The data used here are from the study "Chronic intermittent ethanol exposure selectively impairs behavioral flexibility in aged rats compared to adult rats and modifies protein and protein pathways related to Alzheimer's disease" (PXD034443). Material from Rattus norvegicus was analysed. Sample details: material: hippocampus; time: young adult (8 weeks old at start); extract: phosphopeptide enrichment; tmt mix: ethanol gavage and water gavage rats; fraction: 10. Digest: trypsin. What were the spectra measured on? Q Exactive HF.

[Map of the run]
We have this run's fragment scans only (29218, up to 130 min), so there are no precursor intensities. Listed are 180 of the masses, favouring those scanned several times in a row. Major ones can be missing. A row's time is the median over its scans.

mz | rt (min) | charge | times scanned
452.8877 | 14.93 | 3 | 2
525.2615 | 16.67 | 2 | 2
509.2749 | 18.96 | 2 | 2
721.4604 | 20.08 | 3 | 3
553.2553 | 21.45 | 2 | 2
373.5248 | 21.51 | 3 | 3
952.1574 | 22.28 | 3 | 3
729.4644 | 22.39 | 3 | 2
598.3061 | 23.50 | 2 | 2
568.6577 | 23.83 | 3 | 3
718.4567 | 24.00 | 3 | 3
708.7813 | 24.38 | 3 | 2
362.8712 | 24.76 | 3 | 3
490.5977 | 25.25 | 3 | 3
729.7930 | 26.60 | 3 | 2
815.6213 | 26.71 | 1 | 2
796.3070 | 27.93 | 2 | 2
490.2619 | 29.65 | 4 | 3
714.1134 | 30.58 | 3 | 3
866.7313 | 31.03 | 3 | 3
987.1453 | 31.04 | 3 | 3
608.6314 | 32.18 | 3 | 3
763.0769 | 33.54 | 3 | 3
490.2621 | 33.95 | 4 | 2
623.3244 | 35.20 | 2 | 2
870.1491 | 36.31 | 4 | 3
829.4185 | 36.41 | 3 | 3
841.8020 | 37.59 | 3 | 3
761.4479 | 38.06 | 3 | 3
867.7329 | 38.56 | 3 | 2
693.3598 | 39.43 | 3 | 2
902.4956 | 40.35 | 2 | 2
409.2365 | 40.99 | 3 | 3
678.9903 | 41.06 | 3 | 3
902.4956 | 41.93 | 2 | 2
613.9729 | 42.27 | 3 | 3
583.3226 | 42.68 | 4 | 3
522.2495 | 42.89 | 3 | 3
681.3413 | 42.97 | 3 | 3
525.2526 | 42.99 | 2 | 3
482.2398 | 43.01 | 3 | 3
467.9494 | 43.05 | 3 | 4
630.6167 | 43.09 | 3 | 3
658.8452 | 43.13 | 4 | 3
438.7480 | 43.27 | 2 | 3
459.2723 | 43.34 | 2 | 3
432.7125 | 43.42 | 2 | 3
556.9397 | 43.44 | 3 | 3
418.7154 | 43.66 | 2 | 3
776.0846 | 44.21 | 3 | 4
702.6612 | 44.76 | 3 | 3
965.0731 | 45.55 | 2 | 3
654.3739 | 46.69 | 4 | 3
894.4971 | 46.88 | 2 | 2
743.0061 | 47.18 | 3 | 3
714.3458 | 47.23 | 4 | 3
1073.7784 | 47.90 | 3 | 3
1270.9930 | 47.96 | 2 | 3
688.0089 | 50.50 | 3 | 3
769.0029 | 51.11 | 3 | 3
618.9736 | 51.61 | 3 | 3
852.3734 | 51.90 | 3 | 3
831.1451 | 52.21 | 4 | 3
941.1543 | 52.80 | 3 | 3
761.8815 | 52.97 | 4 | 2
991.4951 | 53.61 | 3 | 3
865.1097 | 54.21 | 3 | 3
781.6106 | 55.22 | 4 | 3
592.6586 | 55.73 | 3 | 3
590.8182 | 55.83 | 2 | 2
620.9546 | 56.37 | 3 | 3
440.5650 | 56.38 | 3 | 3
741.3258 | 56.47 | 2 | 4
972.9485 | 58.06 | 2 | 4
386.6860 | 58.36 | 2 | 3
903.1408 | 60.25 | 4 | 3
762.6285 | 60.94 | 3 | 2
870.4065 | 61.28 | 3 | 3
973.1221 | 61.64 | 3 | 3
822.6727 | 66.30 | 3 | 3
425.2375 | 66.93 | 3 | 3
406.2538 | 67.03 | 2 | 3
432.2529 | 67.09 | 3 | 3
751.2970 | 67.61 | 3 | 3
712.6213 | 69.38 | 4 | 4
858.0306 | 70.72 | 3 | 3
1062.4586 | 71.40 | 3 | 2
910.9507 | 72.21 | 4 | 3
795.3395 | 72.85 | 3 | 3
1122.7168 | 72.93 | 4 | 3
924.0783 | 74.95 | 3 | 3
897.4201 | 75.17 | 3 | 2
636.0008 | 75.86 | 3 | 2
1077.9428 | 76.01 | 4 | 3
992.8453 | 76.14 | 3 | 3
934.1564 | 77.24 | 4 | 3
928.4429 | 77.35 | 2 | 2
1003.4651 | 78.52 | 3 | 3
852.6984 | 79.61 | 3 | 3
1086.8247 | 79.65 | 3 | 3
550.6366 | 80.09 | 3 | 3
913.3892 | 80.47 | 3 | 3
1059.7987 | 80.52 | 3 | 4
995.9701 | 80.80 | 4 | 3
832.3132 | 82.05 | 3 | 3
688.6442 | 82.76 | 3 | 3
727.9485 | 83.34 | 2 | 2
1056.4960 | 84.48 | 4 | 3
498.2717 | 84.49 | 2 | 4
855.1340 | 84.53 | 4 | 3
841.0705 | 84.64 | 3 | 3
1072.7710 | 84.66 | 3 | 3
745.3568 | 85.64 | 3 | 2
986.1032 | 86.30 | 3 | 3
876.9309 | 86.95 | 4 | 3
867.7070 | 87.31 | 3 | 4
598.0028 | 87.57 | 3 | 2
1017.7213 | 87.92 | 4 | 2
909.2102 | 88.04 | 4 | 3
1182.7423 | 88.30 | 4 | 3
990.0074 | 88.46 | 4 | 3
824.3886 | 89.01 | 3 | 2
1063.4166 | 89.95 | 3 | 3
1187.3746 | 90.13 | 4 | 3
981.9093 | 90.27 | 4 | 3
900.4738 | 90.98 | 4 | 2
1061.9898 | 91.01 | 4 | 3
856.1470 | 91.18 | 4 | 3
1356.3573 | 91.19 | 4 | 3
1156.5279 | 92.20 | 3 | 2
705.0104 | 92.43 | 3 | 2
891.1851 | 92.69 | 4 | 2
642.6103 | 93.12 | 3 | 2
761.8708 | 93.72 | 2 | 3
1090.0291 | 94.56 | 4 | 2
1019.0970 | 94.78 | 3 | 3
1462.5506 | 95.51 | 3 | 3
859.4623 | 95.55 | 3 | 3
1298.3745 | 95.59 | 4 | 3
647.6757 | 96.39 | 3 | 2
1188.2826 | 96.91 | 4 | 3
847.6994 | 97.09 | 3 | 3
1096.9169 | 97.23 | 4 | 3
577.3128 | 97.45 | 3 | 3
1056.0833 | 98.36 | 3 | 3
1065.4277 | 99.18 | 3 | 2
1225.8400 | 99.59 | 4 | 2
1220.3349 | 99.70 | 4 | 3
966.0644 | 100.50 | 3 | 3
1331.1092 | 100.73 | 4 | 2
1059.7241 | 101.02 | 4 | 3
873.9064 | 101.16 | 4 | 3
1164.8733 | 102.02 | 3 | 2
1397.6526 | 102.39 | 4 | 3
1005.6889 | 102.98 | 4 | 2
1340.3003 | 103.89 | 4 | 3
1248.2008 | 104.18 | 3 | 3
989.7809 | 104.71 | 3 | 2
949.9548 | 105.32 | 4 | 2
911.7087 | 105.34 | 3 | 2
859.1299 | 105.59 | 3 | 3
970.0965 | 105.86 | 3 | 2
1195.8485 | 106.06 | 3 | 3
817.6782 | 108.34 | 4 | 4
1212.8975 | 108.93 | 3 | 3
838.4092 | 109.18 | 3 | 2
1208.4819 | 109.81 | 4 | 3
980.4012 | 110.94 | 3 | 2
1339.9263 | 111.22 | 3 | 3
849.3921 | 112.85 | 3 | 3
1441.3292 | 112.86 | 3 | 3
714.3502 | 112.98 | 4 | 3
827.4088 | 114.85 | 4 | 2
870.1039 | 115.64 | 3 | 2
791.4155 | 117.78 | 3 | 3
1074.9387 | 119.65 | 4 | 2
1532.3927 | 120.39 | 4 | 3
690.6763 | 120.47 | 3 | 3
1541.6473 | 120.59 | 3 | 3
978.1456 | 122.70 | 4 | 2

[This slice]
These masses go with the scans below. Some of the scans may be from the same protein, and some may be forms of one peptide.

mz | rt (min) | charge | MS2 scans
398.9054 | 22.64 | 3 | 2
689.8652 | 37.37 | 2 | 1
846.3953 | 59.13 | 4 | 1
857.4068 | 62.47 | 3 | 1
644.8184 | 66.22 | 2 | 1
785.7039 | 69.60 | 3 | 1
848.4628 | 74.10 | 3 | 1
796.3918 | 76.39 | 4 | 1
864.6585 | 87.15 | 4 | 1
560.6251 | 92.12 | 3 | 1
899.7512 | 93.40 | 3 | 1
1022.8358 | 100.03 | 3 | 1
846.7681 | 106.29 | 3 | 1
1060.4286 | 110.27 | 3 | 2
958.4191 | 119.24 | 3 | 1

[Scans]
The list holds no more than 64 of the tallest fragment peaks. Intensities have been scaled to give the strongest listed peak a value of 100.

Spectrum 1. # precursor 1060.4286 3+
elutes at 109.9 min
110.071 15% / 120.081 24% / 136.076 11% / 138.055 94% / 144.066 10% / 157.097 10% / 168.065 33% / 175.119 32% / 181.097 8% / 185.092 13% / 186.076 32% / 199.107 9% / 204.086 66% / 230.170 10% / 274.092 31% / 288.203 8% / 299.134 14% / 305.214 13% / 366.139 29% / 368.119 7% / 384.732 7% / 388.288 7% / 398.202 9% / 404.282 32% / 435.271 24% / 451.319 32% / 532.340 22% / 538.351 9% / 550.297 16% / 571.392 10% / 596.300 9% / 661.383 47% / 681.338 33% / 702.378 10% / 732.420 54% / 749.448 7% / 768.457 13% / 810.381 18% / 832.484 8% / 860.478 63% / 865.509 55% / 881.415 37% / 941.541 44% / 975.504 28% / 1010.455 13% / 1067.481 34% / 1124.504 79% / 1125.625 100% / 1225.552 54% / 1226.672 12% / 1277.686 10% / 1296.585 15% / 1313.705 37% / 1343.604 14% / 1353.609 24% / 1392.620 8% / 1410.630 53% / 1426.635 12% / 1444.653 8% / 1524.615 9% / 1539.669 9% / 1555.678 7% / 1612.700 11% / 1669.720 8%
ID: (tmtpro)-VQEAQDS(ph)DS(ph)DTEGGATGGEAEMDFLR
Probability: 70%
Also possible: (tmtpro)-VQEAQDS(ph)DSDT(ph)EGGATGGEAEMDFLR 20%; (tmtpro)-VQEAQDSDS(ph)DT(ph)EGGATGGEAEMDFLR 10%
From: NAD-dependent protein deacetylase (Sirt2, A6J9K9)
Marked peaks for the leading candidate: 175.119 -> y1 +R, 288.203 -> y2 +L, 435.271 -> y3 +F, 550.297 -> y4 +D, 681.338 -> y5 +M, 810.381 -> y6 +E, 881.415 -> y7 +A, 1010.455 -> y8 +E, 1067.481 -> y9 +G, 1124.504 -> y10 +G, 1225.552 -> y11 +T, 1296.585 -> y12 +A, 1353.609 -> y13 +G, 1410.630 -> y14 +G, 1539.669 -> y15 +E, 404.282 -> b1 +(tmtpro)-V, 532.340 -> b2 +Q, 661.383 -> b3 +E, 732.420 -> b4 +A, 860.478 -> b5 +Q, 975.504 -> b6 +D, 1392.620 -> y14-18, 832.484 -> a5, 120.081 -> imm. F, 305.214 -> cleaved tag

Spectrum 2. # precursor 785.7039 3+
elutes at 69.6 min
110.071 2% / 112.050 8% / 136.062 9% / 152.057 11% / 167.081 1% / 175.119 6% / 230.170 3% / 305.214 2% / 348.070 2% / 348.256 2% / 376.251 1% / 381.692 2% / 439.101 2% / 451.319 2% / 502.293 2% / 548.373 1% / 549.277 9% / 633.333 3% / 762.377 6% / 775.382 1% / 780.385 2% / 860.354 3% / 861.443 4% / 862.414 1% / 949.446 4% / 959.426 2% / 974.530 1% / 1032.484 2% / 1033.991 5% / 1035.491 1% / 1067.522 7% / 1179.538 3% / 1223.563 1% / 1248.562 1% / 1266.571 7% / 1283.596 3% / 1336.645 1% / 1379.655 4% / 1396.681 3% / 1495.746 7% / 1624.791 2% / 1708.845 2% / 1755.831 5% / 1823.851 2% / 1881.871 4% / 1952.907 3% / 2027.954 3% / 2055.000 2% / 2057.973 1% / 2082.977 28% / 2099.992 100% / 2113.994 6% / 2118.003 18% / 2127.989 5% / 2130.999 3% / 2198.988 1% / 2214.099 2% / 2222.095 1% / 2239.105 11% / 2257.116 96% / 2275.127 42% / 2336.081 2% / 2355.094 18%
ID: (tmtpro)-AGS(ph)MEVLSETSSSRPGGYR
Probability: 99%
Also possible: none
From: Inositol hexakisphosphate and diphosphoinositol-pentakisphosphate kinase 1 (Ppip5k1, P0C644)
Marked peaks: 175.119 -> y1 +R, 549.277 -> y5, 1067.522 -> y10, 1283.596 -> y12 +SE, 1396.681 -> y13 +L, 1495.746 -> y14 +V, 1624.791 -> y15 +E, 1755.831 -> y16 +M, 376.251 -> b1 +(tmtpro)-A, 860.354 -> b5, 959.426 -> b6 +V, 775.382 -> y7-17, 862.414 -> y8-17, 949.446 -> y9-17, 1179.538 -> y11-17, 1266.571 -> y12-17, 1379.655 -> y13-17, 1881.871 -> y18-98, 502.293 -> b3-98, 633.333 -> b4-98, 762.377 -> b5-98, 861.443 -> b6-98, 974.530 -> b7-98, 1708.845 -> b14-98, 348.256 -> a1, 2355.094 -> precursor, 305.214 -> cleaved tag

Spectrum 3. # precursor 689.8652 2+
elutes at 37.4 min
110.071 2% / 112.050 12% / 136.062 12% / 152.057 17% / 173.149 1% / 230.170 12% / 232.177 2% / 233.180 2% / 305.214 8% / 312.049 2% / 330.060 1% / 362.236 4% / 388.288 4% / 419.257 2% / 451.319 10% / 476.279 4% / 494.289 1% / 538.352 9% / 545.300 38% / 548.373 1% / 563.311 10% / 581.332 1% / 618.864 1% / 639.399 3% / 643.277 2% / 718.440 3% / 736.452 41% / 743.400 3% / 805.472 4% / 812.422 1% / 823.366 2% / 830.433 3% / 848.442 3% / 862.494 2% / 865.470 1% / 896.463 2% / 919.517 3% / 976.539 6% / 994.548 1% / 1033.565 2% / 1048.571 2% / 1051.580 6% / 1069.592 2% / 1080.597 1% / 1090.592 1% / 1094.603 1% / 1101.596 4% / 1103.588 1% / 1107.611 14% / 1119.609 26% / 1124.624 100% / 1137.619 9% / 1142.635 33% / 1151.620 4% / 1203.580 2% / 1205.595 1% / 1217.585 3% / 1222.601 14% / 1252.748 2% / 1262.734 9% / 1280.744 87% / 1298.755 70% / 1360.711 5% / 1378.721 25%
ID: (tmtpro)-GGGS(ph)PTSK(tmtpro)
Probability: 99%
Also possible: none
From: Serine/threonine-protein kinase BRSK1 (Brsk1, B2DD29)
Marked peaks: 451.319 -> y1 +K(tmtpro), 538.352 -> y2 +S, 639.399 -> y3 +T, 736.452 -> y4 +P, 362.236 -> b1 +(tmtpro)-G, 419.257 -> b2 +G, 476.279 -> b3 +G, 643.277 -> b4 +S(ph), 718.440 -> y4-18, 805.472 -> y5-98, 862.494 -> y6-98, 919.517 -> y7-98, 545.300 -> b4-98, 743.400 -> b6-98, 823.366 -> b6-18, 830.433 -> b7-98, 1378.721 -> precursor, 305.214 -> cleaved tag

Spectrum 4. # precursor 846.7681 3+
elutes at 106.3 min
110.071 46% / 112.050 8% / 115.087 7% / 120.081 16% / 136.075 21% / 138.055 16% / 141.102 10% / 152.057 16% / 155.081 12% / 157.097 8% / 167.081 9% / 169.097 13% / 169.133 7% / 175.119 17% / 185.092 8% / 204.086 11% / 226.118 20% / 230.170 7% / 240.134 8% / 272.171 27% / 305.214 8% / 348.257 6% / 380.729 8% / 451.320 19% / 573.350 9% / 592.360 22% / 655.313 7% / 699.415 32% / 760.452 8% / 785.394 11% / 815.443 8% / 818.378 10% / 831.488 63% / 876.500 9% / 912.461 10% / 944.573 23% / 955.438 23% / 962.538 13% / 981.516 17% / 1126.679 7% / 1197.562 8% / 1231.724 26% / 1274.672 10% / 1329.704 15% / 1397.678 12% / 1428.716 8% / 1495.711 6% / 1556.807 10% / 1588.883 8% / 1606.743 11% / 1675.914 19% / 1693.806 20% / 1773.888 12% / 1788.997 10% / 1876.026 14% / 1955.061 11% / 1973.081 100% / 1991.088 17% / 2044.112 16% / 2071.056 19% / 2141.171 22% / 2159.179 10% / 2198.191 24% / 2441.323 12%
ID: (tmtpro)-SLSPAAIVTVELHYEQGS(ph)PR
Probability: 99%
Also possible: none
From: RCG58016 (C2cd2l, Q5U2P5)
Marked peaks: 175.119 -> y1 +R, 272.171 -> y2 +P, 592.360 -> b3 +(tmtpro)-SLS, 760.452 -> b5 +PA, 831.488 -> b6 +A, 944.573 -> b7 +I, 655.313 -> y6-98, 818.378 -> y7-98, 955.438 -> y8-98, 1197.562 -> y10-98, 1397.678 -> y12-98, 1126.679 -> b9-18, 240.134 -> internal PAA, 110.071 -> imm. H, 136.075 -> imm. Y, 305.214 -> cleaved tag

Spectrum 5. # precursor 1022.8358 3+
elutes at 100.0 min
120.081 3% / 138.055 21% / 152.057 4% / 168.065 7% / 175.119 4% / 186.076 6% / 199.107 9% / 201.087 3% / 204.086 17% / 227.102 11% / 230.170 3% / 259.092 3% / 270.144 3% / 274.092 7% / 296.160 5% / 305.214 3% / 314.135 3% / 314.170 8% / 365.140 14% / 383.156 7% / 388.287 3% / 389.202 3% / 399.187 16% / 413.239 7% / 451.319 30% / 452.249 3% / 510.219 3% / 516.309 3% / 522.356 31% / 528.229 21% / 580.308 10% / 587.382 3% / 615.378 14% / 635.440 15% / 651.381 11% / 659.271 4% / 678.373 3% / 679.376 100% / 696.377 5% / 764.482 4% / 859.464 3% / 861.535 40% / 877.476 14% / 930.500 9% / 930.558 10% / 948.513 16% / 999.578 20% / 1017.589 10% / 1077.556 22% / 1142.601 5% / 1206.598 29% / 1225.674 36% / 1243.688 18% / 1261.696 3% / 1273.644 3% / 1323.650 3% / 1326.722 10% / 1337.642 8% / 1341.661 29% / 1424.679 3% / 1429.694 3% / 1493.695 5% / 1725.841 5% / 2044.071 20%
ID: (tmtpro)-M(ox)QVPTAEEMSSLTPESS(ph)PELAK(tmtpro)
Probability: 95%
Also possible: none
From: Serine/threonine-protein kinase BRSK1 (Brsk1, B2DD29)
Marked peaks: 451.319 -> y1 +K(tmtpro), 522.356 -> y2 +A, 635.440 -> y3 +L, 764.482 -> y4 +E, 861.535 -> y5 +P, 1341.661 -> y9, 452.249 -> b1 +(tmtpro)-M(ox), 580.308 -> b2 +Q, 679.376 -> b3 +V, 877.476 -> b5 +PT, 948.513 -> b6 +A, 1077.556 -> b7 +E, 1206.598 -> b8 +E, 1337.642 -> b9 +M, 1424.679 -> b10 +S, 1725.841 -> b13 +SLT, 930.558 -> y6-98, 1017.589 -> y7-98, 1243.688 -> y9-98, 1323.650 -> y9-18, 516.309 -> b2-64, 615.378 -> b3-64, 859.464 -> b5-18, 930.500 -> b6-18, 1142.601 -> b8-64, 1273.644 -> b9-64, 1493.695 -> b11-18, 651.381 -> a3, 199.107 -> internal PT, 201.087 -> internal AE, 227.102 -> internal PE, 259.092 -> internal EE, 270.144 -> internal PTA, 296.160 -> internal ELA-18, 314.135 -> internal PES, 314.170 -> internal ELA, 389.202 -> internal SSLT, 399.187 -> internal PTAE, 528.229 -> internal PTAEE, 659.271 -> internal PTAEEM, 305.214 -> cleaved tag

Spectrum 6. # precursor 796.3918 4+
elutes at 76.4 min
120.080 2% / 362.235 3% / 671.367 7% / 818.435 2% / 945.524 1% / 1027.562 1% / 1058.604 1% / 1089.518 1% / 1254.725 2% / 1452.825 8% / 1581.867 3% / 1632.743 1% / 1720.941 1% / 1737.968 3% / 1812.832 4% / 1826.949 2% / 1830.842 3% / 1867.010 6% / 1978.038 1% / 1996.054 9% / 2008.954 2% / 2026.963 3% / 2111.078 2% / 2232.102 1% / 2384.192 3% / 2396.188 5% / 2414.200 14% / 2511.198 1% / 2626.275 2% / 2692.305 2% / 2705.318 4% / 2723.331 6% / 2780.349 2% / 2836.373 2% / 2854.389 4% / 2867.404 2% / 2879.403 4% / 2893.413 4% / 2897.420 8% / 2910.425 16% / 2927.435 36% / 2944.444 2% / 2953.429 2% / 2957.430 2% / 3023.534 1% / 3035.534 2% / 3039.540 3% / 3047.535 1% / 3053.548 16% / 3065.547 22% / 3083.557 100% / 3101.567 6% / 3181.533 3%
ID: (tmtpro)-GQGWDY(ph)GIGGGWDHISVRANATRAPR as its M+1 isotope
Probability: 25%
Also possible: something unlisted 75%
From: Tectonin beta-propeller repeat-containing protein 1 (Tecpr1, Q3ZBA0), if the peptide is right
Marked peaks: 2692.305 -> y24, 362.235 -> b1 +(tmtpro)-G, 2511.198 -> b20, 2910.425 -> b24, 3181.533 -> precursor

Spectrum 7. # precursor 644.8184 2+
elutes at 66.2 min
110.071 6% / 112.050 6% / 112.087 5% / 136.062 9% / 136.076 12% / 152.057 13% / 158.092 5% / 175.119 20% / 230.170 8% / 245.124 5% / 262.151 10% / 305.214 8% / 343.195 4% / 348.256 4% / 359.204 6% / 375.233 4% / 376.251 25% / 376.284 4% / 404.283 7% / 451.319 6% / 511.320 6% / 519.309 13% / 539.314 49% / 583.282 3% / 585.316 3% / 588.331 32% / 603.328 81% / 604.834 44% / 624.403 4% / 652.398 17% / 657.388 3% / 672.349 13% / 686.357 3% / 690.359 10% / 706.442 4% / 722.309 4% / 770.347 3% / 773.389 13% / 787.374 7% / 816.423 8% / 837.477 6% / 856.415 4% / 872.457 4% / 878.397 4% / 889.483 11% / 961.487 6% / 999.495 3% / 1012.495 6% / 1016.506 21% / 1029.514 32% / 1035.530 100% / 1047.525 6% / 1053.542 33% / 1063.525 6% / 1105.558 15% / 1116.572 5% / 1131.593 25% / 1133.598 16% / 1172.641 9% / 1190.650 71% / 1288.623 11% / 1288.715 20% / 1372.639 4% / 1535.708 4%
ID: (tmtpro)-VDS(ph)PMLSR
Probability: 99%
Also possible: none
From: Serine/threonine-protein kinase BRSK1 (Brsk1, B2DD29)
Marked peaks: 175.119 -> y1 +R, 262.151 -> y2 +S, 375.233 -> y3 +L, 603.328 -> y5 +PM, 404.283 -> b1 +(tmtpro)-V, 519.309 -> b2 +D, 158.092 -> y1-17, 245.124 -> y2-17, 585.316 -> y5-18, 672.349 -> y6-98, 787.374 -> y7-98, 588.331 -> b3-98, 816.423 -> b5-98, 376.284 -> a1, 1288.623 -> precursor, 112.087 -> imm. R-17, 305.214 -> cleaved tag

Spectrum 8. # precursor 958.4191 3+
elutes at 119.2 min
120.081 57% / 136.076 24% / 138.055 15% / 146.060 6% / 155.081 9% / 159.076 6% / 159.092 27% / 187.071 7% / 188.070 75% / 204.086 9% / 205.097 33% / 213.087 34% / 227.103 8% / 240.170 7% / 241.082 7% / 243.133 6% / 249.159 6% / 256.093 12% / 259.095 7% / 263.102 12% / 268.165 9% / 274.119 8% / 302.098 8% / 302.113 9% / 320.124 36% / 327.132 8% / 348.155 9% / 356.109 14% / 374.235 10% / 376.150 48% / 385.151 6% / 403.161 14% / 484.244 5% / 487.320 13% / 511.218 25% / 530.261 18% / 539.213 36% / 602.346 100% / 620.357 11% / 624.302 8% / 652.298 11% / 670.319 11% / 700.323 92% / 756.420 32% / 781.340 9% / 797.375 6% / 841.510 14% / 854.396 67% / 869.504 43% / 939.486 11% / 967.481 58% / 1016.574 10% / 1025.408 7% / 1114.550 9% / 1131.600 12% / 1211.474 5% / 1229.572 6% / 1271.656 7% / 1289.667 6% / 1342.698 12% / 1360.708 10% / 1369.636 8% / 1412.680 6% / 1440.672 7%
ID: (tmtpro)-S(ph)LDPGLFDGTAPDYYIEEDADW
Probability: 99%
Also possible: none
From: Isoform 2 of Kazrin (Kazn, Q5FWS6-2)
Marked peaks: 205.097 -> y1 +W, 320.124 -> y2 +D, 700.323 -> b3 +(tmtpro)-S(ph)LD, 797.375 -> b4 +P, 854.396 -> b5 +G, 967.481 -> b6 +L, 1114.550 -> b7 +F, 1229.572 -> b8 +D, 302.113 -> y2-18, 487.320 -> b2-98, 602.346 -> b3-98, 756.420 -> b5-98, 869.504 -> b6-98, 1016.574 -> b7-98, 1131.600 -> b8-98, 1289.667 -> b10-98, 1369.636 -> b10-18, 1360.708 -> b11-98, 1440.672 -> b11-18, 939.486 -> a6, 155.081 -> internal PG, 159.076 -> internal GT, 187.071 -> internal DA, 213.087 -> internal DP, 243.133 -> internal IE, 263.102 -> internal FD, 268.165 -> internal PGL, 302.098 -> internal DAD, 327.132 -> internal YY, 376.150 -> internal PDY, 530.261 -> internal PGLFD, 539.213 -> internal PDYY, 652.298 -> internal PDYYI, 781.340 -> internal PDYYIE, 120.081 -> imm. F, 136.076 -> imm. Y, 159.092 -> imm. W

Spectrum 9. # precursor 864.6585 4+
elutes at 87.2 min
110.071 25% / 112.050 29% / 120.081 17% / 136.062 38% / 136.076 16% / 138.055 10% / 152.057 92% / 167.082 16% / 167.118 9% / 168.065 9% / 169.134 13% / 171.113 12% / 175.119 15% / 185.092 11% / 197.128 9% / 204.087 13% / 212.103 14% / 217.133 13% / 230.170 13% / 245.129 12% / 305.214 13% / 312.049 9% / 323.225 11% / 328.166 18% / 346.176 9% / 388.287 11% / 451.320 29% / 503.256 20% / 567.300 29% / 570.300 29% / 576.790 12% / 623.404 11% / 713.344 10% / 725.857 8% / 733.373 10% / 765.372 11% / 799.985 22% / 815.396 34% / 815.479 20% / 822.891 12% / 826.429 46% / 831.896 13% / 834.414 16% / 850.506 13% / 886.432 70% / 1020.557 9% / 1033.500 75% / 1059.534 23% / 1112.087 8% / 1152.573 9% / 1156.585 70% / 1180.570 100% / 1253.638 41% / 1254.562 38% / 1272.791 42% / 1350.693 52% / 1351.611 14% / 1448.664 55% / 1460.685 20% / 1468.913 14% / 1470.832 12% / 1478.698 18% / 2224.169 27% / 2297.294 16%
ID: (tmtpro)-SDHGNAFFPNSPSPFTPPPPQTPS(ph)PHGTR
Probability: 95%
Also possible: (tmtpro)-SDHGNAFFPNSPSPFTPPPPQT(ph)PSPHGTR 5%
From: Son of sevenless homolog 1 (Drosophila) (Sos1, A6H9Q3)
Marked peaks for the leading candidate: 175.119 -> y1 +R, 567.300 -> y5, 1254.562 -> y11, 1351.611 -> y12 +P, 1448.664 -> y13 +P, 815.396 -> b5, 886.432 -> b6 +A, 1033.500 -> b7 +F, 1180.570 -> b8 +F, 1478.698 -> b11 +PNS, 831.896 -> b13^2 +PS, 733.373 -> y7-98, 834.414 -> y8-98, 1059.534 -> y10-98, 1156.585 -> y11-98, 1253.638 -> y12-98, 1350.693 -> y13-98, 1460.685 -> b11-18, 822.891 -> b13-18^2, 1152.573 -> a8, 167.082 -> internal SP-18, 185.092 -> internal SP, 212.103 -> internal PN, 217.133 -> internal FP-28, 245.129 -> internal FP, 328.166 -> internal PFT-18, 346.176 -> internal PFT, 110.071 -> imm. H, 120.081 -> imm. F, 305.214 -> cleaved tag

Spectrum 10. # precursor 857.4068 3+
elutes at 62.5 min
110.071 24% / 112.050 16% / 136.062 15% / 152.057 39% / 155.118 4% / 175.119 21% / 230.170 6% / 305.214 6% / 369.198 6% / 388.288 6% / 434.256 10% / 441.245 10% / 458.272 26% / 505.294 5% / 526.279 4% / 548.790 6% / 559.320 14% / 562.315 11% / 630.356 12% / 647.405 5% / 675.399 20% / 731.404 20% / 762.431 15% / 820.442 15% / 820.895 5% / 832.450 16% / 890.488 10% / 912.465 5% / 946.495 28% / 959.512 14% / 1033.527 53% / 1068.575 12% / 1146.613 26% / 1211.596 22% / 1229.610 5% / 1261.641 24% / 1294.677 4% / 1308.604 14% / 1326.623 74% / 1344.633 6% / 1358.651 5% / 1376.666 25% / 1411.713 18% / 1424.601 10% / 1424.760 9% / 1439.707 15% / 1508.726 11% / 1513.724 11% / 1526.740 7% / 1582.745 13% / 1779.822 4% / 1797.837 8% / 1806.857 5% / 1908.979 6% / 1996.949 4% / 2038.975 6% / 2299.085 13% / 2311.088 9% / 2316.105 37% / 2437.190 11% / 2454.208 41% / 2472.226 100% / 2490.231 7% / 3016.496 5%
ID: (tmtpro)-EAGLSQS(ph)HDDLSNTTATPSVR
Probability: 99%
Also possible: none
From: RCG58016 (C2cd2l, Q5U2P5)
Marked peaks: 175.119 -> y1 +R, 458.272 -> y4 +PSV, 559.320 -> y5 +T, 630.356 -> y6 +A, 731.404 -> y7 +T, 832.450 -> y8 +T, 946.495 -> y9 +N, 1033.527 -> y10 +S, 1146.613 -> y11 +L, 1261.641 -> y12 +D, 1376.666 -> y13 +D, 1513.724 -> y14 +H, 434.256 -> b1 +(tmtpro)-E, 505.294 -> b2 +A, 562.315 -> b3 +G, 675.399 -> b4 +L, 762.431 -> b5 +S, 890.488 -> b6 +Q, 1424.601 -> b10, 441.245 -> y4-17, 1358.651 -> y13-18, 1582.745 -> y15-98, 1797.837 -> y17-98, 2038.975 -> y20-98, 959.512 -> b7-98, 548.790 -> b8-98^2, 1211.596 -> b9-98, 1326.623 -> b10-98, 1439.707 -> b11-98, 1526.740 -> b12-98, 820.895 -> b13-98^2, 647.405 -> a4, 110.071 -> imm. H, 305.214 -> cleaved tag

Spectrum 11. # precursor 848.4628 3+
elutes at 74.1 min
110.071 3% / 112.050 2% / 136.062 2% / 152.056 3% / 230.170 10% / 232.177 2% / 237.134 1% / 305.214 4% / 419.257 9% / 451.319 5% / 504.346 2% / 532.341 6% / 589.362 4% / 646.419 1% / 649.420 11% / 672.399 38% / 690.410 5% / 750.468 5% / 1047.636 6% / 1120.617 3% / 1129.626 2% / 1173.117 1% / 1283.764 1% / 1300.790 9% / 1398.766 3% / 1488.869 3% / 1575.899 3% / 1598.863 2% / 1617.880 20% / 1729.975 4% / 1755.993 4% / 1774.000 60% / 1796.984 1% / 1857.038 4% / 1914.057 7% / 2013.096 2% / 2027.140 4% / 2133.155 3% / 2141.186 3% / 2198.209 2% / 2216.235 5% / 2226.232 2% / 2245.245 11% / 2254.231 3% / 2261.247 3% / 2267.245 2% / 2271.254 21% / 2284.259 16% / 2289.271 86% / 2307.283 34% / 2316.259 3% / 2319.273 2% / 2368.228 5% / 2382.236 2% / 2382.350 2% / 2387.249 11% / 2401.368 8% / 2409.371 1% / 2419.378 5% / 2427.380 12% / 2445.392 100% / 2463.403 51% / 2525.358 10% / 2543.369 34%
ID: (tmtpro)-NLGTPT(ph)SSTPRPSITPTK(tmtpro)
Probability: 40%
Also possible: (tmtpro)-NLGT(ph)PTSSTPRPSITPTK(tmtpro) 40%; (tmtpro)-NLGTPTS(ph)STPRPSITPTK(tmtpro) 15%
From: RCG58016 (C2cd2l, Q5U2P5)
Marked peaks for the leading candidate: 451.319 -> y1 +K(tmtpro), 649.420 -> y3 +PT, 750.468 -> y4 +T, 1047.636 -> y7 +PSI, 1300.790 -> y9 +PR, 1488.869 -> y11 +ST, 1575.899 -> y12 +S, 419.257 -> b1 +(tmtpro)-N, 532.341 -> b2 +L, 589.362 -> b3 +G, 690.410 -> b4 +T, 1283.764 -> y9-17, 1755.993 -> y14-98, 1857.038 -> y15-98, 1914.057 -> y16-98, 2027.140 -> y17-98, 672.399 -> b4-18, 1398.766 -> b11-98, 1796.984 -> b15-98, 504.346 -> a2, 2543.369 -> precursor, 305.214 -> cleaved tag

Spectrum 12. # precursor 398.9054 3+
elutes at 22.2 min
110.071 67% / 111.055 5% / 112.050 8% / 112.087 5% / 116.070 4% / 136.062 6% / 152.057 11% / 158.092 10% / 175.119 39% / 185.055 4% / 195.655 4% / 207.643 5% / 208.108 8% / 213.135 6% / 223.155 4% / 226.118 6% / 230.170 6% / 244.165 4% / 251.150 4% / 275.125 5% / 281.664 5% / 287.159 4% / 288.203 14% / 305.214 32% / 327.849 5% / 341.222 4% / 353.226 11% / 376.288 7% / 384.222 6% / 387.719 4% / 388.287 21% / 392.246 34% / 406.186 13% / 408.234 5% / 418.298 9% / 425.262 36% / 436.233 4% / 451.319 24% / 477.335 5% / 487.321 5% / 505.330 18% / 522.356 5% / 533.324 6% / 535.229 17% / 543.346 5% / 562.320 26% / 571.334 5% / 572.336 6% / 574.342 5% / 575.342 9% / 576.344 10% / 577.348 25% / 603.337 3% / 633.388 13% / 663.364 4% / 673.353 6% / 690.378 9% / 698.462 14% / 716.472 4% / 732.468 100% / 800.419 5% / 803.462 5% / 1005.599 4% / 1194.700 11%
ID: (tmtpro)-SIQHHLR
Probability: 99%
Also possible: none
From: Vacuolar protein sorting-associated protein VTA1 homolog (Vta1, A6JP73)
Marked peaks: 175.119 -> y1 +R, 288.203 -> y2 +L, 425.262 -> y3 +H, 213.135 -> y3^2, 562.320 -> y4 +H, 281.664 -> y4^2, 690.378 -> y5 +Q, 803.462 -> y6 +I, 392.246 -> b1 +(tmtpro)-S, 505.330 -> b2 +I, 633.388 -> b3 +Q, 158.092 -> y1-17, 408.234 -> y3-17, 673.353 -> y5-17, 487.321 -> b2-18, 477.335 -> a2, 1194.700 -> precursor, 110.071 -> imm. H, 112.087 -> imm. R-17, 305.214 -> cleaved tag

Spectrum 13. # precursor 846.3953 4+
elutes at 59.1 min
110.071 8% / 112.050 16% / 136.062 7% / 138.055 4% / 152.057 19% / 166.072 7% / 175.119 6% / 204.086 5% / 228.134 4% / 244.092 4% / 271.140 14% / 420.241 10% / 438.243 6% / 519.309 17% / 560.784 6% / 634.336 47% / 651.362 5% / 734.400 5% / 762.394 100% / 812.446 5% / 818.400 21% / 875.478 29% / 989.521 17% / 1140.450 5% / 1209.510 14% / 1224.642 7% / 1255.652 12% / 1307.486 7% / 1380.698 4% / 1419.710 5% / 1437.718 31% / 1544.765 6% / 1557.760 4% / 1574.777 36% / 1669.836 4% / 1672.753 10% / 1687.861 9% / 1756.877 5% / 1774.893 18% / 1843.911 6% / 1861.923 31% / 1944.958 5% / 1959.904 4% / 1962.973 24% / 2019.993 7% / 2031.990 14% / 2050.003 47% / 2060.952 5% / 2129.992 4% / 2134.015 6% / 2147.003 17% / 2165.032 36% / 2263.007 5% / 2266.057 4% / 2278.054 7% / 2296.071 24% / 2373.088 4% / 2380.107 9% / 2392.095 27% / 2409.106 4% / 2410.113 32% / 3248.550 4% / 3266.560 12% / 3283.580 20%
ID: (tmtpro)-DVDQINMDSTSSLHGSS(ph)LHRPSTEQTR
Probability: 50%
Also possible: (tmtpro)-DVDQINMDSTSSLHGS(ph)SLHRPSTEQTR 45%
From: Family with sequence similarity 131, member B (Fam131b, F8WFH6)
Marked peaks for the leading candidate: 175.119 -> y1 +R, 818.400 -> y7, 1224.642 -> y10 +LHR, 1672.753 -> y14, 1959.904 -> y17 +SSL, 2060.952 -> y18 +T, 2263.007 -> y20 +DS, 420.241 -> b1 +(tmtpro)-D, 519.309 -> b2 +V, 634.336 -> b3 +D, 762.394 -> b4 +Q, 875.478 -> b5 +I, 989.521 -> b6 +N, 1380.698 -> y12-98, 1437.718 -> y13-98, 1574.777 -> y14-98, 1687.861 -> y15-98, 1774.893 -> y16-98, 1861.923 -> y17-98, 1962.973 -> y18-98, 2050.003 -> y19-98, 2165.032 -> y20-98, 2296.071 -> y21-98, 2410.113 -> y22-98, 734.400 -> a4, 228.134 -> internal IN, 244.092 -> internal DQ, 110.071 -> imm. H

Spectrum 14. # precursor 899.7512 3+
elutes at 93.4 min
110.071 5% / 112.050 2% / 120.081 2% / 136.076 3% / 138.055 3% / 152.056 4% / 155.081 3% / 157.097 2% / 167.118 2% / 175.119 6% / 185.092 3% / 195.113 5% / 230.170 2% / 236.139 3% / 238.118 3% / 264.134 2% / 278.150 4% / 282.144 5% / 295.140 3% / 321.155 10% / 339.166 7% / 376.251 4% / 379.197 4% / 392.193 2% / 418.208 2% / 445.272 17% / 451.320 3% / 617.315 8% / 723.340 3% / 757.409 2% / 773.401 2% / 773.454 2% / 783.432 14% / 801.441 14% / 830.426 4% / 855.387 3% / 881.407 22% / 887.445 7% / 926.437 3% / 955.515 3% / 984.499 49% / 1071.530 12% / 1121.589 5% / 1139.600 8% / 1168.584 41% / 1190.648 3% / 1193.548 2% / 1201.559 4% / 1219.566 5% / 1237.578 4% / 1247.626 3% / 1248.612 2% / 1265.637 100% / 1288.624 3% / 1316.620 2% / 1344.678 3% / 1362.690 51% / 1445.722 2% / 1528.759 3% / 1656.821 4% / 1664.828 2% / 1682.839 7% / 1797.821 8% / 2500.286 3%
ID: (tmtpro)-AS(ph)PTGTPGTT(ph)PPPSPGGGVGGAAWR
Probability: 85%
Also possible: (tmtpro)-AS(ph)PTGTPGT(ph)TPPPSPGGGVGGAAWR 15%
From: Serine/threonine-protein kinase BRSK1 (Brsk1, B2DD29)
Marked peaks for the leading candidate: 175.119 -> y1 +R, 617.315 -> y6, 773.401 -> y8 +GV, 830.426 -> y9 +G, 887.445 -> y10 +G, 984.499 -> y11 +P, 1071.530 -> y12 +S, 1168.584 -> y13 +P, 1265.637 -> y14 +P, 1362.690 -> y15 +P, 376.251 -> b1 +(tmtpro)-A, 1247.626 -> y14-18, 1248.612 -> y14-17, 1344.678 -> y15-18, 1445.722 -> y16-98, 445.272 -> b2-98, 723.340 -> b4-18, 801.441 -> b6-98, 881.407 -> b6-18, 955.515 -> b8-98, 1237.578 -> b10-98, 155.081 -> internal PG, 157.097 -> internal GV, 167.118 -> internal PP-28, 185.092 -> internal PS, 195.113 -> internal PP, 264.134 -> internal PPS-18, 282.144 -> internal PPS, 339.166 -> internal PSPG, 379.197 -> internal PPPS

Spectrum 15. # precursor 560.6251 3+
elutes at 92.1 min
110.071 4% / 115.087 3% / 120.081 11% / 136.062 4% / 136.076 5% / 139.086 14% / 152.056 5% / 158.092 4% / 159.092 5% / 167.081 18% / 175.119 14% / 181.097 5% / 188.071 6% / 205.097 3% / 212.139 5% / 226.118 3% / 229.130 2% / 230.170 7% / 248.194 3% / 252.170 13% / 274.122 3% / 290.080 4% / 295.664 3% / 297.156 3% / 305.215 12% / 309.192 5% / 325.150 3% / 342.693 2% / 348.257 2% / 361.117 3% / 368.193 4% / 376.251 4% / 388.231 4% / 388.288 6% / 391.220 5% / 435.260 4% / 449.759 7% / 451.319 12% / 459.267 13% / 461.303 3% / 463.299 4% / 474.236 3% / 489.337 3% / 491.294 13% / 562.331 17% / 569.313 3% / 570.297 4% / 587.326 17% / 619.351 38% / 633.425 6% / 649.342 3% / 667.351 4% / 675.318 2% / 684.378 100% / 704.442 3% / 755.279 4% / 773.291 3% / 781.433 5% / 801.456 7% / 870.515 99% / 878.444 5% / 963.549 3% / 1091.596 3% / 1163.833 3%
ID: (tmtpro)-WAGLS(ph)PPQAAAAR
Probability: 99%
Also possible: none
From: Actin binding LIM protein family, member 2 (Ablim2, A0A0G2JXC7)
Marked peaks: 175.119 -> y1 +R, 388.231 -> y4 +AAA, 459.267 -> y5 +A, 587.326 -> y6 +Q, 684.378 -> y7 +P, 342.693 -> y7^2, 781.433 -> y8 +P, 391.220 -> y8^2, 491.294 -> b1 +(tmtpro)-W, 562.331 -> b2 +A, 619.351 -> b3 +G, 158.092 -> y1-17, 229.130 -> y2-17, 570.297 -> y6-17, 667.351 -> y7-17, 1091.596 -> y12-98, 801.456 -> b5-98, 463.299 -> a1, 226.118 -> internal PQ, 297.156 -> internal PQA, 368.193 -> internal PQAA, 159.092 -> imm. W, 305.215 -> cleaved tag

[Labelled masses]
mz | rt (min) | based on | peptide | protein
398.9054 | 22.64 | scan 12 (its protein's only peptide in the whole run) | (tmtpro)-SIQHHLR | Vta1 (rests on one peptide)
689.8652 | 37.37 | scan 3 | (tmtpro)-GGGS(ph)PTSK(tmtpro) | Brsk1
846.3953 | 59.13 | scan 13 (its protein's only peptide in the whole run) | (tmtpro)-DVDQINMDSTSSLHGSS(ph)LHRPSTEQTR (site uncertain) | Fam131b (rests on one peptide)
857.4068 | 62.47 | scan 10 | (tmtpro)-EAGLSQS(ph)HDDLSNTTATPSVR | C2cd2l
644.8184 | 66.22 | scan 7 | (tmtpro)-VDS(ph)PMLSR | Brsk1
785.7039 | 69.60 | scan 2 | (tmtpro)-AGS(ph)MEVLSETSSSRPGGYR | Ppip5k1
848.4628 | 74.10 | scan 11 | (tmtpro)-NLGTPT(ph)SSTPRPSITPTK(tmtpro) (site uncertain) | C2cd2l
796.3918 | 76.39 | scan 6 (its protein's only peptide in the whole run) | (tmtpro)-GQGWDY(ph)GIGGGWDHISVRANATRAPR as its M+1 isotope (only a guess) | Tecpr1, if the peptide is right (rests on one peptide)
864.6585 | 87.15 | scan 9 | (tmtpro)-SDHGNAFFPNSPSPFTPPPPQTPS(ph)PHGTR (site uncertain) | Sos1
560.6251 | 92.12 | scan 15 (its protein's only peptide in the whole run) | (tmtpro)-WAGLS(ph)PPQAAAAR | Ablim2 (rests on one peptide)
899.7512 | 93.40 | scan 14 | (tmtpro)-AS(ph)PTGTPGTT(ph)PPPSPGGGVGGAAWR (site uncertain) | Brsk1
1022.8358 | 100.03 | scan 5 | (tmtpro)-M(ox)QVPTAEEMSSLTPESS(ph)PELAK(tmtpro) | Brsk1
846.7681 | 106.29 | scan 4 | (tmtpro)-SLSPAAIVTVELHYEQGS(ph)PR | C2cd2l
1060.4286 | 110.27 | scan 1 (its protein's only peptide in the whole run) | (tmtpro)-VQEAQDS(ph)DS(ph)DTEGGATGGEAEMDFLR (site uncertain) | Sirt2 (rests on one peptide)
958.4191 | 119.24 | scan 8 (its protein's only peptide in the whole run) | (tmtpro)-S(ph)LDPGLFDGTAPDYYIEEDADW | Kazn (rests on one peptide)

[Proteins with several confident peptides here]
- Scans 3, 5, 7 and 14: 4 peptides of Serine/threonine-protein kinase BRSK1 (Brsk1, B2DD29). These scans cover residues 382-389, 467-474, 526-550 and 571-592 of its 778 residues.
- Scans 4, 10 and 11: 3 peptides of RCG58016 (C2cd2l, Q5U2P5). These scans cover residues 394-431 and 656-676 of its 706 residues.